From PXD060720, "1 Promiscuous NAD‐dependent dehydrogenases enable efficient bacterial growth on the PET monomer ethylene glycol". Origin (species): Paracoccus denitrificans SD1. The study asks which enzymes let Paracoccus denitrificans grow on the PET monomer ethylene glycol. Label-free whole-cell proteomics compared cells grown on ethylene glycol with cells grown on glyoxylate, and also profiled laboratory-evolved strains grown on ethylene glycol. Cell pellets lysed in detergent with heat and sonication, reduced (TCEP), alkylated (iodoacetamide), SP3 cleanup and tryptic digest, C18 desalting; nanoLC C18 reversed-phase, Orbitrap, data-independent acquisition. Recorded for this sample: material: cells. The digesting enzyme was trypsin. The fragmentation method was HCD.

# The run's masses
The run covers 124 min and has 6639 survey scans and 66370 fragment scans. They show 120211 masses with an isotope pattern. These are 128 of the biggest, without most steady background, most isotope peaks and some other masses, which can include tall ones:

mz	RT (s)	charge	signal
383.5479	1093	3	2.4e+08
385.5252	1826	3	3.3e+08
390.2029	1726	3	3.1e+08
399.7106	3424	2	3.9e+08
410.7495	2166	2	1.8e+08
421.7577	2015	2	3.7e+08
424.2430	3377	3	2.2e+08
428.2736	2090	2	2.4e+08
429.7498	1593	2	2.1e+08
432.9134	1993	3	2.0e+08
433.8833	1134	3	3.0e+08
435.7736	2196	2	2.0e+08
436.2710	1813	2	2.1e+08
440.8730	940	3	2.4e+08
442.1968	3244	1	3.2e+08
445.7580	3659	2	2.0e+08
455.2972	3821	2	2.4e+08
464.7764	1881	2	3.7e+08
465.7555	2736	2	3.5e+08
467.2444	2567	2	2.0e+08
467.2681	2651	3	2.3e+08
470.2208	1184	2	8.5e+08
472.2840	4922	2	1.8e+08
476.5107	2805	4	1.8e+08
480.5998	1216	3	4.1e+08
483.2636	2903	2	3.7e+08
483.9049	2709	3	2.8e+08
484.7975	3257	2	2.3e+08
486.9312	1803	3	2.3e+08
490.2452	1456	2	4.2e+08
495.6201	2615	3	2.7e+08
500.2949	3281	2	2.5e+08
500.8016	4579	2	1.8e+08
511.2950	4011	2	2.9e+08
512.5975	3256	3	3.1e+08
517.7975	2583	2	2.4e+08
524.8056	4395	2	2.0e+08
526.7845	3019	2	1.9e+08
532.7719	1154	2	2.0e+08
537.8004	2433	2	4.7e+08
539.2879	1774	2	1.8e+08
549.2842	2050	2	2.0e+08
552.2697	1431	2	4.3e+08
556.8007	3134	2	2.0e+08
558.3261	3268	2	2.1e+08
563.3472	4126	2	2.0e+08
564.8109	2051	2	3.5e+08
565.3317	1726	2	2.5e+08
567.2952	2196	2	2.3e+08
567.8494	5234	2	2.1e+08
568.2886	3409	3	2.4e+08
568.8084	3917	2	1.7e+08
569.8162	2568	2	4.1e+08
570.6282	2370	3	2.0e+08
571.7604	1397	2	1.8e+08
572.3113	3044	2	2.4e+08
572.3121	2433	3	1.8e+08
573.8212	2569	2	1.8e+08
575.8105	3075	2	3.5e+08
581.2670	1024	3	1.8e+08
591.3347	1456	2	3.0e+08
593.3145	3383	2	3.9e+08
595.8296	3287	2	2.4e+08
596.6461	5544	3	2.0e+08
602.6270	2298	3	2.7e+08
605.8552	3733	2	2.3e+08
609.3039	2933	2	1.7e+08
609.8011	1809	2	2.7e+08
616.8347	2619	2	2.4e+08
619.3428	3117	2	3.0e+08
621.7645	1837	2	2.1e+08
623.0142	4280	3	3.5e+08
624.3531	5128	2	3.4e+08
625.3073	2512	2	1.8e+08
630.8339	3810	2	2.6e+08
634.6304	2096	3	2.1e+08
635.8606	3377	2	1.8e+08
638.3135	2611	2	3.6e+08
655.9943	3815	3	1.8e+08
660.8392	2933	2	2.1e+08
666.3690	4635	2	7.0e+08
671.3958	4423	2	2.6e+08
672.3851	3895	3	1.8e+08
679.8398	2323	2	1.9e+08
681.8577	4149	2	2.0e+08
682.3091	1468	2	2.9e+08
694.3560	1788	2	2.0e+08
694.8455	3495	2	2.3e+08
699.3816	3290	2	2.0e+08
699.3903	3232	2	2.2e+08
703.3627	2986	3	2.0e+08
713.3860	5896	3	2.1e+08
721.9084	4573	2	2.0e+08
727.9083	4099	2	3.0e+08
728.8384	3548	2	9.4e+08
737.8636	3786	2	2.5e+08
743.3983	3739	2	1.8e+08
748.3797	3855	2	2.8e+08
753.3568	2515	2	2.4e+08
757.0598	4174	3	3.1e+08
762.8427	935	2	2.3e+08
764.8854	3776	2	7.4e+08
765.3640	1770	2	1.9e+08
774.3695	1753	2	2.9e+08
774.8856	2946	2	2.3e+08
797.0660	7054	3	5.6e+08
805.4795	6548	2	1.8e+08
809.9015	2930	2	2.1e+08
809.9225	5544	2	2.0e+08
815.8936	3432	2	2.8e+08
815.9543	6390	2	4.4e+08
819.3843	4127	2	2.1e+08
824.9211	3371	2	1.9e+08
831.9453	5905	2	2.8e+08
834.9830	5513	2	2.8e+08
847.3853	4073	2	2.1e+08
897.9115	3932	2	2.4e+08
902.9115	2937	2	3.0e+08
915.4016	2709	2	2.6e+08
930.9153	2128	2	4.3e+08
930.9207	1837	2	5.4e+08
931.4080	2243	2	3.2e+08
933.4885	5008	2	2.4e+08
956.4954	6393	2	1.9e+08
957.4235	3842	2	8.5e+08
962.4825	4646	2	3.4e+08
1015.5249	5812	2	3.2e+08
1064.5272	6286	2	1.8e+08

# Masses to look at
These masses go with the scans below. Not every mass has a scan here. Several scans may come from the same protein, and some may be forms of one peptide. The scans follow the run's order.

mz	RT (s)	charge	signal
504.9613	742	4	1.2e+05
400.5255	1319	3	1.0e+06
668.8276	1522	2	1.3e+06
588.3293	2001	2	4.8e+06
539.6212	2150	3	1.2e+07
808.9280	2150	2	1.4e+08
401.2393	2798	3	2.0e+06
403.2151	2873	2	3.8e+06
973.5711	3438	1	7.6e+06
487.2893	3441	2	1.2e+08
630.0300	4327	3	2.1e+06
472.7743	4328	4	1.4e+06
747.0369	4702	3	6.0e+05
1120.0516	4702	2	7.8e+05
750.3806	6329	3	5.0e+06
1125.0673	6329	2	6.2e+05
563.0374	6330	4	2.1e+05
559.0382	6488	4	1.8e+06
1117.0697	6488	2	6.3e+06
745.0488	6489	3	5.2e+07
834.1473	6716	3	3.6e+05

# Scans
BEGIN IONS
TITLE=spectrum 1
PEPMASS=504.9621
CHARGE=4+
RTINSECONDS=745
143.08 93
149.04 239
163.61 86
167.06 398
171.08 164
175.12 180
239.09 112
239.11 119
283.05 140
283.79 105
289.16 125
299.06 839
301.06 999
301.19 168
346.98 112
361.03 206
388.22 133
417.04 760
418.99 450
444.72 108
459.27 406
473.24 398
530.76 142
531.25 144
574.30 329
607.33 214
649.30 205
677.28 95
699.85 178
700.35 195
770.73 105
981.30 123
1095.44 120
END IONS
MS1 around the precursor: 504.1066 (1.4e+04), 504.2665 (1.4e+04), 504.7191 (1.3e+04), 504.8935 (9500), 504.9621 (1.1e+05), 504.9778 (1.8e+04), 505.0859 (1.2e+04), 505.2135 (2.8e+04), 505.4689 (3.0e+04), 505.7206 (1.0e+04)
Suggested sequence: no peptide assigned

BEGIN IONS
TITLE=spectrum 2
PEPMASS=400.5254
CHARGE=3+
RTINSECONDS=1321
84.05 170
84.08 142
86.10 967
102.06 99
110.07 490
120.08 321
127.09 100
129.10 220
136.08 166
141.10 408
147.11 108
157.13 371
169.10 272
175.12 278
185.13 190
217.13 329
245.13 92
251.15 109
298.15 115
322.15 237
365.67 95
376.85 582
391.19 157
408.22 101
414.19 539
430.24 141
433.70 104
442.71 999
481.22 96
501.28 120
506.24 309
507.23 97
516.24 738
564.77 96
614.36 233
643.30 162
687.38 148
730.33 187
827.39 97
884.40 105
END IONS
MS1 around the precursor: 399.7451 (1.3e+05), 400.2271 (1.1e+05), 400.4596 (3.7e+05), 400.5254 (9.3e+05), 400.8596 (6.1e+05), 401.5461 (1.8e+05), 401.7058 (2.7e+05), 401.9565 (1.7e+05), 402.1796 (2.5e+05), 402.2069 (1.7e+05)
Suggested sequence: APFGPSHEAMR
Confidence: 99%
Other contenders: none found
Ions assigned:
84.05 imm. E-H2O
102.06 imm. E
110.07 imm. H
120.08 imm. F
141.10 a2
169.10 b2
175.12 y1
217.13 int. PF-CO
245.13 int. PF
298.15 b3-H2O
322.15 y5++
365.67 y6++
376.85 y10+++
414.19 y7++
433.70 y8-H2O++
442.71 y8++
506.24 y4
507.23 y9-H2O++
516.24 y9++
564.77 y10++
643.30 y5
730.33 y6
827.39 y7
884.40 y8

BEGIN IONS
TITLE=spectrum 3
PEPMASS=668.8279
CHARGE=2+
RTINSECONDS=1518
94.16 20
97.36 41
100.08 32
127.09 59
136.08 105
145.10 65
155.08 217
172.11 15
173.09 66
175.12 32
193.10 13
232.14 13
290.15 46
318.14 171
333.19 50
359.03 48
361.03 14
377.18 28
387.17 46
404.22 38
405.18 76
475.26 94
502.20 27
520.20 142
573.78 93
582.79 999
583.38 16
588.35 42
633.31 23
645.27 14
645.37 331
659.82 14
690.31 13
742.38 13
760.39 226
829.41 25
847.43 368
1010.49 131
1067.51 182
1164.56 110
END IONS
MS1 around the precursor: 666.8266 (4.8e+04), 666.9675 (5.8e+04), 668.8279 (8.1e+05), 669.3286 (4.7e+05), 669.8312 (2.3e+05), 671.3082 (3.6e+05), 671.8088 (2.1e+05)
Suggested sequence: ATPGYSN(deam)GIAATGR
Confidence: 99%
Other contenders: none found
Ions assigned:
136.08 imm. Y
145.10 a2
155.08 b2-H2O
173.09 b2
175.12 y1
232.14 y2
318.14 int. PGY
333.19 y3
404.22 y4
405.18 int. PGYS
475.26 y5
520.20 int. PGYSN(deam)
573.78 y12-H2O++
582.79 y12++
588.35 y6
633.31 y13++
645.37 y7
659.82 parent-H2O++
742.38 y8-H2O
760.39 y8
829.41 y9-H2O
847.43 y9
1010.49 y10
1067.51 y11
1164.56 y12

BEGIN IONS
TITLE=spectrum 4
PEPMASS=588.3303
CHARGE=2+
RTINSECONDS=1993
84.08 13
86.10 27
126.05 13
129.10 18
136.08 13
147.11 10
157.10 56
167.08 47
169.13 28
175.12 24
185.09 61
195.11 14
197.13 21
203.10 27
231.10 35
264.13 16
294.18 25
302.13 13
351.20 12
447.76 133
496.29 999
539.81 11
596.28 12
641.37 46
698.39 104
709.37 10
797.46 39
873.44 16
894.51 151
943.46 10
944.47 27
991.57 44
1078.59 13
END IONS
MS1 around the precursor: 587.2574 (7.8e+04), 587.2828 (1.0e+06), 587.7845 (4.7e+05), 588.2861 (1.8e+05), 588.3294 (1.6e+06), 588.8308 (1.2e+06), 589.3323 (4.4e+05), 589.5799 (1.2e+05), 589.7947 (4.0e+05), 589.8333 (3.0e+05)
Suggested sequence: PSPPVGPALGQR
Confidence: 99%
Other contenders: none found
Ions assigned:
86.10 imm. L/I
157.10 a2
167.08 b2-H2O
169.13 int. PV-CO
175.12 y1
185.09 b2
195.11 int. PP
197.13 int. PV
264.13 b3-H2O
294.18 int. PPV
351.20 int. PPVG
447.76 y9++
496.29 y10++
539.81 y11++
641.37 y6
698.39 y7
797.46 y8
894.51 y9
991.57 y10
1078.59 y11

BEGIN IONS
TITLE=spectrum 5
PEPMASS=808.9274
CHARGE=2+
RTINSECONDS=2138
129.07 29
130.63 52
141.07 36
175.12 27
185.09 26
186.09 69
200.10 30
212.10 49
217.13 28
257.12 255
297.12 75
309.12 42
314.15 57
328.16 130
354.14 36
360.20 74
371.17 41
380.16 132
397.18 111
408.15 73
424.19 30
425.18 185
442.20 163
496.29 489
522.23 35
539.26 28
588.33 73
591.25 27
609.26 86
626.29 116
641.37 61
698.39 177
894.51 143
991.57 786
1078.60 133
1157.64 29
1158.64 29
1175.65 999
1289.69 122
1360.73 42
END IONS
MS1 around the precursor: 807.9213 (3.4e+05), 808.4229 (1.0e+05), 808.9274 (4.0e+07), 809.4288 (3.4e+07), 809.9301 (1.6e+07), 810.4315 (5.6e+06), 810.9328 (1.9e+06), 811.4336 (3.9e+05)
Relative to scan 4, this peptide measures about 441.19 Da heavier. Recurring here: scan 4's y1, y6, y7, y9, y10, y10++ and y11. Moved by the same mass: that scan's b2 to 626.29 (b7 here).
Suggested sequence: AGQANPSPPVGPALGQR
Confidence: 99%
Other contenders: none found
Ions assigned:
129.07 b2
175.12 y1
185.09 int. PS
186.09 int. GQ
200.10 int. QA
212.10 int. NP
257.12 b3
314.15 int. QAN
328.16 b4
360.20 y3
371.17 int. GQAN
424.19 b5-H2O
425.18 b5-NH3
442.20 b5
496.29 y10++
522.23 b6-NH3
539.26 b6
588.33 y12++
609.26 b7-NH3
626.29 b7
641.37 y6
698.39 y7
894.51 y9
991.57 y10
1078.60 y11
1157.64 y12-H2O
1158.64 y12-H2O isotope
1175.65 y12
1289.69 y13
1360.73 y14

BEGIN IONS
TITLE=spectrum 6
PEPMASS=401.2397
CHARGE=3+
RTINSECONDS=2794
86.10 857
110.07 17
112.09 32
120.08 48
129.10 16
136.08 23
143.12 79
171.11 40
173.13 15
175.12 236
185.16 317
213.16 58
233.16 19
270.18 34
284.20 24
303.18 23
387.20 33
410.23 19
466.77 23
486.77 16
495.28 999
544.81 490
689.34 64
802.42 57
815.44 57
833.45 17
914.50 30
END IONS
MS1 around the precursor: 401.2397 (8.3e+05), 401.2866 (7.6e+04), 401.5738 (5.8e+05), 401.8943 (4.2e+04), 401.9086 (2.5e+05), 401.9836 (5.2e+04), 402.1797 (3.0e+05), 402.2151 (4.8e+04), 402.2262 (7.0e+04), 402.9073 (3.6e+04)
Suggested sequence: IVGLLYRPDR
Confidence: 99%
Other contenders: none found
Ions assigned:
86.10 imm. L/I
112.09 imm. R-NH3
136.08 imm. Y
143.12 int. GL-CO
171.11 int. GL
175.12 y1
185.16 a2
213.16 b2
270.18 b3
284.20 int. GLL
387.20 y3
410.23 y6++
466.77 y7++
486.77 y8-NH3++
495.28 y8++
544.81 y9++
689.34 y5-NH3
802.42 y6-NH3

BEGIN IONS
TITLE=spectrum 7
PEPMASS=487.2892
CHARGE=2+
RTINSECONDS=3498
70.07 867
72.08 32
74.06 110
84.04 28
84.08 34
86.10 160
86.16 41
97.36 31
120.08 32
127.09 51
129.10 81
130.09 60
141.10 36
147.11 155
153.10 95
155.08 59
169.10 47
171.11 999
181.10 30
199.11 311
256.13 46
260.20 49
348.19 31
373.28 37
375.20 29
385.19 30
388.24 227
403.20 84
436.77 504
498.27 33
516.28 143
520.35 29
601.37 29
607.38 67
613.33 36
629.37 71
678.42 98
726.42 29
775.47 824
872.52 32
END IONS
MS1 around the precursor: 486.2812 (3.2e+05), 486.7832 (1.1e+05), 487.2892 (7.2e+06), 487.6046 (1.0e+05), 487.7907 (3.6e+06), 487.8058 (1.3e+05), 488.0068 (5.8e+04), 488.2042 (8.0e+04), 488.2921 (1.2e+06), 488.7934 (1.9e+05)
Suggested sequence: TPPASFLLK
Confidence: 99%
Other contenders: none found
Ions assigned:
70.07 imm. P
74.06 a1
84.08 imm. K-NH3
86.10 imm. L/I
120.08 imm. F
129.10 y1-H2O
130.09 y1-NH3
141.10 int. PA-CO
147.11 y1
169.10 int. PA
171.11 a2
181.10 b2-H2O
199.11 b2
256.13 int. PAS
260.20 y2
348.19 int. SFL
373.28 y3
388.24 y7++
403.20 int. PASF
436.77 y8++
516.28 int. PASFL
520.35 y4
607.38 y5
613.33 int. PPASFL
629.37 int. PASFLL
678.42 y6
775.47 y7
872.52 y8

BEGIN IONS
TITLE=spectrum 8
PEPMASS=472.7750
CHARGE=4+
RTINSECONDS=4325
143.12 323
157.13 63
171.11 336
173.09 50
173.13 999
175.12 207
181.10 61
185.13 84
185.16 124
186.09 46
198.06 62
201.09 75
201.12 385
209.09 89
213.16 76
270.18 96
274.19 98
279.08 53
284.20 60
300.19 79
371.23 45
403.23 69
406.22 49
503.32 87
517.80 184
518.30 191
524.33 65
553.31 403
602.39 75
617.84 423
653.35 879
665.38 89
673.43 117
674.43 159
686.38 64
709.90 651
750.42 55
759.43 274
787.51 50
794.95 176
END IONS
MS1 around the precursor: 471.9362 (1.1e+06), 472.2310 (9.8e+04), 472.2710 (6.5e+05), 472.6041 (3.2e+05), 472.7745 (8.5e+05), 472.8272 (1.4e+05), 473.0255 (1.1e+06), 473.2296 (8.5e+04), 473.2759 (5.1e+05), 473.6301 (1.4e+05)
Suggested sequence: SIVAVLAEAGARPEHLVR
Confidence: 99%
Other contenders: none found
Ions assigned:
143.12 int. VA-CO
157.13 int. LA-CO
171.11 int. VA
173.09 int. AE-CO
173.13 a2
175.12 y1
185.13 int. LA
185.16 int. IV-CO
201.09 int. AE
201.12 b2
213.16 int. IV
270.18 int. VAV
274.19 y2
284.20 int. IVA
300.19 b3
371.23 b4
517.80 y9++
524.33 y4
553.31 y10++
617.84 y11++
653.35 y12++
709.90 y13++
750.42 y6
759.43 y14++
794.95 y15++

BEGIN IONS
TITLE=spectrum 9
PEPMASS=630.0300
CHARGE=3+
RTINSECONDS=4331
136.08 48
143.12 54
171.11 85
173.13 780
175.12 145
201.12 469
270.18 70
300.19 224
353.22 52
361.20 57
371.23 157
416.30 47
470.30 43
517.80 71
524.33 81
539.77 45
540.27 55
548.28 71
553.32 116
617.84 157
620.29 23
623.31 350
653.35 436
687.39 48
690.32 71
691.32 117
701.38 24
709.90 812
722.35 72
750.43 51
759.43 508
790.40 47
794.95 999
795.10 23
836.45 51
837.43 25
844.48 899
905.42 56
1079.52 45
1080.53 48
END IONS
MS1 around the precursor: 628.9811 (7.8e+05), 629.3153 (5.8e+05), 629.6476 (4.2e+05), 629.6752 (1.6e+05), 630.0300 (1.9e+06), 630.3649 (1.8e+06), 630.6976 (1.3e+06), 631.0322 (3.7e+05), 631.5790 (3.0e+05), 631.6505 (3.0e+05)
The same neutral mass as scan 8, at another charge and at about the same time. Shared peaks include scan 8's y6, y9++, y10++, y11++, y12++, y13++, y14++ and y15++.
Suggested sequence: SIVAVLAEAGARPEHLVR
Confidence: 99%
Other contenders: none found
Ions assigned:
143.12 int. VA-CO
171.11 int. VA
173.13 a2
175.12 y1
201.12 b2
270.18 int. VAV
300.19 b3
353.22 b4-H2O
371.23 b4
470.30 b5
517.80 y9++
524.33 y4
553.32 y10++
617.84 y11++
653.35 y12++
701.38 y13-NH3++
709.90 y13++
750.43 y6
759.43 y14++
794.95 y15++
844.48 y16++

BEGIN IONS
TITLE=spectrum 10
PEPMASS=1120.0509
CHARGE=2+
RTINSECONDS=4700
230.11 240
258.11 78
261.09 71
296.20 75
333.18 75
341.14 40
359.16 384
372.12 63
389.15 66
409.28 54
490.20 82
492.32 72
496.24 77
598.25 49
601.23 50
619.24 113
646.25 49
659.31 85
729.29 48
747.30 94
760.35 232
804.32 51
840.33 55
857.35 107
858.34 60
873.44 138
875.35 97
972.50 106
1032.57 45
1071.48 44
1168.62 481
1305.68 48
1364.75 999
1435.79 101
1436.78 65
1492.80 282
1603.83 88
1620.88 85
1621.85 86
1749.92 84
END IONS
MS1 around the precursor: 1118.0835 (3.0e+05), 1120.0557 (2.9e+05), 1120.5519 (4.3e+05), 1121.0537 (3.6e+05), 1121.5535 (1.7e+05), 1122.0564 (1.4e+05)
Suggested sequence: TQEMEQGAPVPVVITYYADK
Confidence: 99%
Other contenders: none found
Ions assigned:
230.11 b2
258.11 int. QE
261.09 int. EM
296.20 int. VPV
333.18 y3
341.14 b3-H2O
359.16 b3
389.15 int. QEM
409.28 int. PVVI
490.20 b4
492.32 int. PVPVV
496.24 y4
601.23 b5-H2O
619.24 b5
659.31 y5
729.29 b6-H2O
747.30 b6
760.35 y6
804.32 b7
857.35 b8-H2O
873.44 y7
875.35 b8
972.50 y8
1071.48 b10
1168.62 y10
1364.75 y12
1435.79 y13
1492.80 y14
1603.83 y15-NH3
1749.92 y16

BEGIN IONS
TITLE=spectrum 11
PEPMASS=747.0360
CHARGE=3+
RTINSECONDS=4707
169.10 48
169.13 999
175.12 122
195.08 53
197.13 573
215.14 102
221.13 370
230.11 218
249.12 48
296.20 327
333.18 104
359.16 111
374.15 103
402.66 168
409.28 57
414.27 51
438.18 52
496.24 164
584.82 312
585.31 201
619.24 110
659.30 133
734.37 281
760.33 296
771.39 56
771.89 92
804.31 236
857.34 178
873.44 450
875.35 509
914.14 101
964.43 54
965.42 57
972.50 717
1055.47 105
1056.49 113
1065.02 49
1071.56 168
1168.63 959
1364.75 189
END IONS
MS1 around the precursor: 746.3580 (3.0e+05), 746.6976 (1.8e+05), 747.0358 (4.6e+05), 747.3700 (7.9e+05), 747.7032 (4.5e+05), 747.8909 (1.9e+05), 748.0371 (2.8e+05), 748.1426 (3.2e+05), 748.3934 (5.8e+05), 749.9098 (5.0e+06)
Same neutral mass as scan 10, in a different charge state and at about the same time. Recurring here: scan 10's b8, y3, y4, y5, y7, y8, y10 and y12.
Suggested sequence: TQEMEQGAPVPVVITYYADK
Confidence: 99%
Other contenders: none found
Ions assigned:
169.10 int. AP
169.13 int. PV-CO
197.13 int. PV
215.14 int. IT
230.11 b2
296.20 int. VPV
333.18 y3
359.16 b3
409.28 int. PVVI
496.24 y4
584.82 y10++
619.24 b5
659.30 y5
804.31 b7
857.34 b8-H2O
873.44 y7
875.35 b8
972.50 y8
1168.63 y10
1364.75 y12

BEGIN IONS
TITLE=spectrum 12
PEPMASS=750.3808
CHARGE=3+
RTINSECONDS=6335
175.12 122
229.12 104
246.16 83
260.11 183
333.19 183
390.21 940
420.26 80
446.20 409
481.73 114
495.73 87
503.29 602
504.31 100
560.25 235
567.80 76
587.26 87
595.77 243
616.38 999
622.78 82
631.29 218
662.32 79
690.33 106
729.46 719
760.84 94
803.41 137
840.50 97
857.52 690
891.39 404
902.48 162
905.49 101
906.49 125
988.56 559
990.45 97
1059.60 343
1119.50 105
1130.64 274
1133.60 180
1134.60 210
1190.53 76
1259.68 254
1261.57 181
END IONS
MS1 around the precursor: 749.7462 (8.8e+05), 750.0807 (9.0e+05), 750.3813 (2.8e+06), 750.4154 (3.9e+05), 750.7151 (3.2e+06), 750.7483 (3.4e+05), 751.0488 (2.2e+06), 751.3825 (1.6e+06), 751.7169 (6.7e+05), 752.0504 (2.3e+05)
Suggested sequence: M(ox)KDLSANDVEAAMQIILGSAR
Confidence: 99%
Other contenders: none found
Ions assigned:
175.12 y1
229.12 int. DL
246.16 y2
260.11 int. MQ
333.19 y3
390.21 y4
420.26 y8-H2O++
446.20 b8++
495.73 b9++
503.29 y5
560.25 b10++
587.26 b11-NH3++
595.77 b11++
616.38 y6
622.78 b12-NH3++
631.29 b12++
662.32 b6
729.46 y7
760.84 b14++
840.50 y8-NH3
857.52 y8
891.39 b8
988.56 y9
990.45 b9
1059.60 y10
1119.50 b10
1130.64 y11
1190.53 b11
1259.68 y12
1261.57 b12
Probable second peptide in the scan: DVAQLHAAVVEIVVLEDAEVK, 3+, precursor 749.75. Ions: y6 690.33, y7 803.41, y8 902.48, b9 905.49, b11 1133.60

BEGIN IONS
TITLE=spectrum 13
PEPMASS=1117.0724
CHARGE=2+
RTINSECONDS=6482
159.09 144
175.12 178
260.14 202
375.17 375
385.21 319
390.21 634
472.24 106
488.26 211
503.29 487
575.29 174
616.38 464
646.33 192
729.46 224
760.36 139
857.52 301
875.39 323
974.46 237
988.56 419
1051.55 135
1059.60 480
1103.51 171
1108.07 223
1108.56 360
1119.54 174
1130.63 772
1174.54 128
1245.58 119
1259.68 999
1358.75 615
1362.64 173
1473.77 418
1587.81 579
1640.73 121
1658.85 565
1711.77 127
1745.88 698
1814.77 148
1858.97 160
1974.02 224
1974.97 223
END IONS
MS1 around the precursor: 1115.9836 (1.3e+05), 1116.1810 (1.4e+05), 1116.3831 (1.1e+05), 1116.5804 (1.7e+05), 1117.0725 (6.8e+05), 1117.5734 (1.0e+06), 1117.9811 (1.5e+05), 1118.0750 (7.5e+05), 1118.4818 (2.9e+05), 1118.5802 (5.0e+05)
Relative to scan 12, the neutral mass is about 15.99 Da lighter. Recurring here: that scan's y5, y6, y7, y8, y9, y10, y11 and y12. Moved by the same mass: scan 12's b6 to 646.33, b8 to 875.39, b9 to 974.46, b10 to 1103.51, b11 to 1174.54.
Suggested sequence: MKDLSANDVEAAMQIILGSAR
Confidence: 99%
Other contenders: none found
Ions assigned:
175.12 y1
260.14 b2
375.17 b3
390.21 y4
488.26 b4
503.29 y5
575.29 b5
616.38 y6
646.33 b6
729.46 y7
760.36 b7
857.52 y8
875.39 b8
974.46 b9
988.56 y9
1051.55 y20++
1059.60 y10
1103.51 b10
1108.07 parent-H2O++
1108.56 parent-NH3++
1130.63 y11
1174.54 b11
1245.58 b12
1259.68 y12
1358.75 y13
1473.77 y14
1587.81 y15
1658.85 y16
1745.88 y17
1858.97 y18

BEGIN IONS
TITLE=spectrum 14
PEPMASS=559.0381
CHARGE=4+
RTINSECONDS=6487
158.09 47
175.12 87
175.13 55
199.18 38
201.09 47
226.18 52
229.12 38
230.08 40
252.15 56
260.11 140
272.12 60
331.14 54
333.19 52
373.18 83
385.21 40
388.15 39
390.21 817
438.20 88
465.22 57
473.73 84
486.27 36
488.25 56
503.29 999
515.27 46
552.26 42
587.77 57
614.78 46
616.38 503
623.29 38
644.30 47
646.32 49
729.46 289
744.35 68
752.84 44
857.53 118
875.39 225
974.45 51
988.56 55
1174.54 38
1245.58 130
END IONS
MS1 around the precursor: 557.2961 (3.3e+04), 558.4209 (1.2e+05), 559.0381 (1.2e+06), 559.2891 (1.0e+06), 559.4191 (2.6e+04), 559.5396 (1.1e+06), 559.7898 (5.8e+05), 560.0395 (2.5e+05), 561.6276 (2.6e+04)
Same neutral mass as scan 13, at another charge and at about the same time. Shared peaks include that scan's b12, y1, y4, y5, y6, y7, y8 and y9.
Suggested sequence: MKDLSANDVEAAMQIILGSAR
Confidence: 99%
Other contenders: none found
Ions assigned:
158.09 y1-NH3
175.12 y1
201.09 int. EA
229.12 int. DL
230.08 int. ND
252.15 y5++
260.11 int. MQ
272.12 int. EAA
331.14 int. AMQ
333.19 y3
373.18 y4-NH3
388.15 int. SAND
390.21 y4
438.20 b8++
486.27 y5-NH3
488.25 b4
503.29 y5
552.26 b10++
587.77 b11++
614.78 b12-NH3++
616.38 y6
623.29 b12++
646.32 b6
729.46 y7
752.84 b14++
857.53 y8
875.39 b8
988.56 y9
1174.54 b11
1245.58 b12

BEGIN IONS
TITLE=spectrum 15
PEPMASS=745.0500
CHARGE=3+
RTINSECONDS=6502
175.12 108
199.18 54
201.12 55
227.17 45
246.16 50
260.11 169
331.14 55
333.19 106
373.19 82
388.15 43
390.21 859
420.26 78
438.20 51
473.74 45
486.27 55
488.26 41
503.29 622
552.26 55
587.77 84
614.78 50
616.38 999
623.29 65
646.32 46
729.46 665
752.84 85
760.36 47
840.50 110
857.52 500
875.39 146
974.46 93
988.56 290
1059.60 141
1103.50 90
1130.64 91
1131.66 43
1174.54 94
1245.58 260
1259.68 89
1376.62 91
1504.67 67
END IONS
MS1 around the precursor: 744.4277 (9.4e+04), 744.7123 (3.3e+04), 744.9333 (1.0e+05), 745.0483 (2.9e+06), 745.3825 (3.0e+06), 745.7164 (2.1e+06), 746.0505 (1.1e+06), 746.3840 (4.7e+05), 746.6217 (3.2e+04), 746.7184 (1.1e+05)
Same neutral mass as scan 13, in a different charge state and at about the same time. The peaks in common include that scan's y5, y6, y7, y8, y9, y10, y11 and y12.
Suggested sequence: MKDLSANDVEAAMQIILGSAR
Confidence: 99%
Other contenders: none found
Ions assigned:
175.12 y1
199.18 int. II-CO
201.12 int. LS
227.17 int. II
246.16 y2
260.11 int. MQ
331.14 int. AMQ
333.19 y3
373.19 y4-NH3
388.15 int. SAND
390.21 y4
420.26 y8-H2O++
438.20 b8++
486.27 y5-NH3
488.26 b4
503.29 y5
552.26 b10++
587.77 b11++
614.78 b12-NH3++
616.38 y6
623.29 b12++
646.32 b6
729.46 y7
752.84 b14++
760.36 b7
840.50 y8-NH3
857.52 y8
875.39 b8
974.46 b9
988.56 y9
1059.60 y10
1103.50 b10
1130.64 y11
1174.54 b11
1245.58 b12
1259.68 y12
1376.62 b13
1504.67 b14

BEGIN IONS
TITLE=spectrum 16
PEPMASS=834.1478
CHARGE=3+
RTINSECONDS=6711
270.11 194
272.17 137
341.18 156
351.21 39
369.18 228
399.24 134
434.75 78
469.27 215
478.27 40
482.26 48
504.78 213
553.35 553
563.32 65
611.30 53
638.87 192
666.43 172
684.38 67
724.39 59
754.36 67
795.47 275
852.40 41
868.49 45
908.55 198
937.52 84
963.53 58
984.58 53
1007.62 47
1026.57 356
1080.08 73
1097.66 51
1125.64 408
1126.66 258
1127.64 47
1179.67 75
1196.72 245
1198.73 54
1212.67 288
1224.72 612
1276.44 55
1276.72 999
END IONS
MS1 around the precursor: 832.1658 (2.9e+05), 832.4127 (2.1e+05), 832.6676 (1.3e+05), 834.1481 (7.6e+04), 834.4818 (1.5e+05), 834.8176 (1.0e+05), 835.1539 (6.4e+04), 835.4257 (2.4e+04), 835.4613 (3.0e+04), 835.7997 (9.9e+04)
Suggested sequence: RDLIWLASAVVPGDVLEIPALPR
Confidence: 99%
Other contenders: none found
Ions assigned:
270.11 int. PGD
272.17 y2
369.18 int. VPGD
399.24 b6++
434.75 b7++
469.27 b8-H2O++
478.27 b8++
482.26 int. PGDVL
504.78 b9-H2O++
553.35 y5
563.32 b10++
611.30 int. PGDVLE
638.87 y12++
666.43 y6
684.38 b5
795.47 y7
868.49 b7
908.55 y8
937.52 b8-H2O
1007.62 y9
1026.57 b9
1125.64 b10
1179.67 y11
1224.72 b11
1276.72 y12

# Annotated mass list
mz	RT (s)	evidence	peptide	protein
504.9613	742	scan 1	unassigned	-
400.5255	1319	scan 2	APFGPSHEAMR	L,D-TPase catalytic domain-containing protein (A1B4M2)
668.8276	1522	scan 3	ATPGYSN(deam)GIAATGR	Endoribonuclease L-PSP (A1BCA9)
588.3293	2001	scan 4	PSPPVGPALGQR	rplK
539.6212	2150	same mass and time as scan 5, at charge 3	AGQANPSPPVGPALGQR	rplK
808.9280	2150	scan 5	AGQANPSPPVGPALGQR	rplK
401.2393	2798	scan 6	IVGLLYRPDR	L,D-TPase catalytic domain-containing protein (A1B4M2)
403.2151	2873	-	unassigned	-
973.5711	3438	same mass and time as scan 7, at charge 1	TPPASFLLK	rplK
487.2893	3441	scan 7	TPPASFLLK	rplK
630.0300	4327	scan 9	SIVAVLAEAGARPEHLVR	Endoribonuclease L-PSP (A1BCA9)
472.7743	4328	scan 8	SIVAVLAEAGARPEHLVR	Endoribonuclease L-PSP (A1BCA9)
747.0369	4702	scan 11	TQEMEQGAPVPVVITYYADK	rplK
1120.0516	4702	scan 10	TQEMEQGAPVPVVITYYADK	rplK
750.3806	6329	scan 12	M(ox)KDLSANDVEAAMQIILGSAR	rplK
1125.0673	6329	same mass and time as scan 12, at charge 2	M(ox)KDLSANDVEAAMQIILGSAR	rplK
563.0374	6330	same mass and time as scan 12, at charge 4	M(ox)KDLSANDVEAAMQIILGSAR	rplK
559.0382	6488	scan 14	MKDLSANDVEAAMQIILGSAR	rplK
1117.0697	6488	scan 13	MKDLSANDVEAAMQIILGSAR	rplK
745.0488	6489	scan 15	MKDLSANDVEAAMQIILGSAR	rplK
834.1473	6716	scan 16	RDLIWLASAVVPGDVLEIPALPR	L,D-TPase catalytic domain-containing protein (A1B4M2)

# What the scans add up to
- Scans 2, 6 and 16: 3 peptides of L,D-TPase catalytic domain-containing protein (Pden_2376, A1B4M2). These scans cover residues 40-49, 81-91 and 139-161 of its 174 residues.
- Scans 3, 8 and 9: 2 peptides of Endoribonuclease L-PSP (Pden_5093, A1BCA9). These scans cover residues 13-26 and 57-74 of its 132 residues.
- Scans 4, 5, 7, 10, 11, 12, 13, 14 and 15: 5 peptides of Large ribosomal subunit protein uL11 (rplK, A1B011). These scans cover residues 15-31, 46-65, 73-81 and 122-142 of its 150 residues.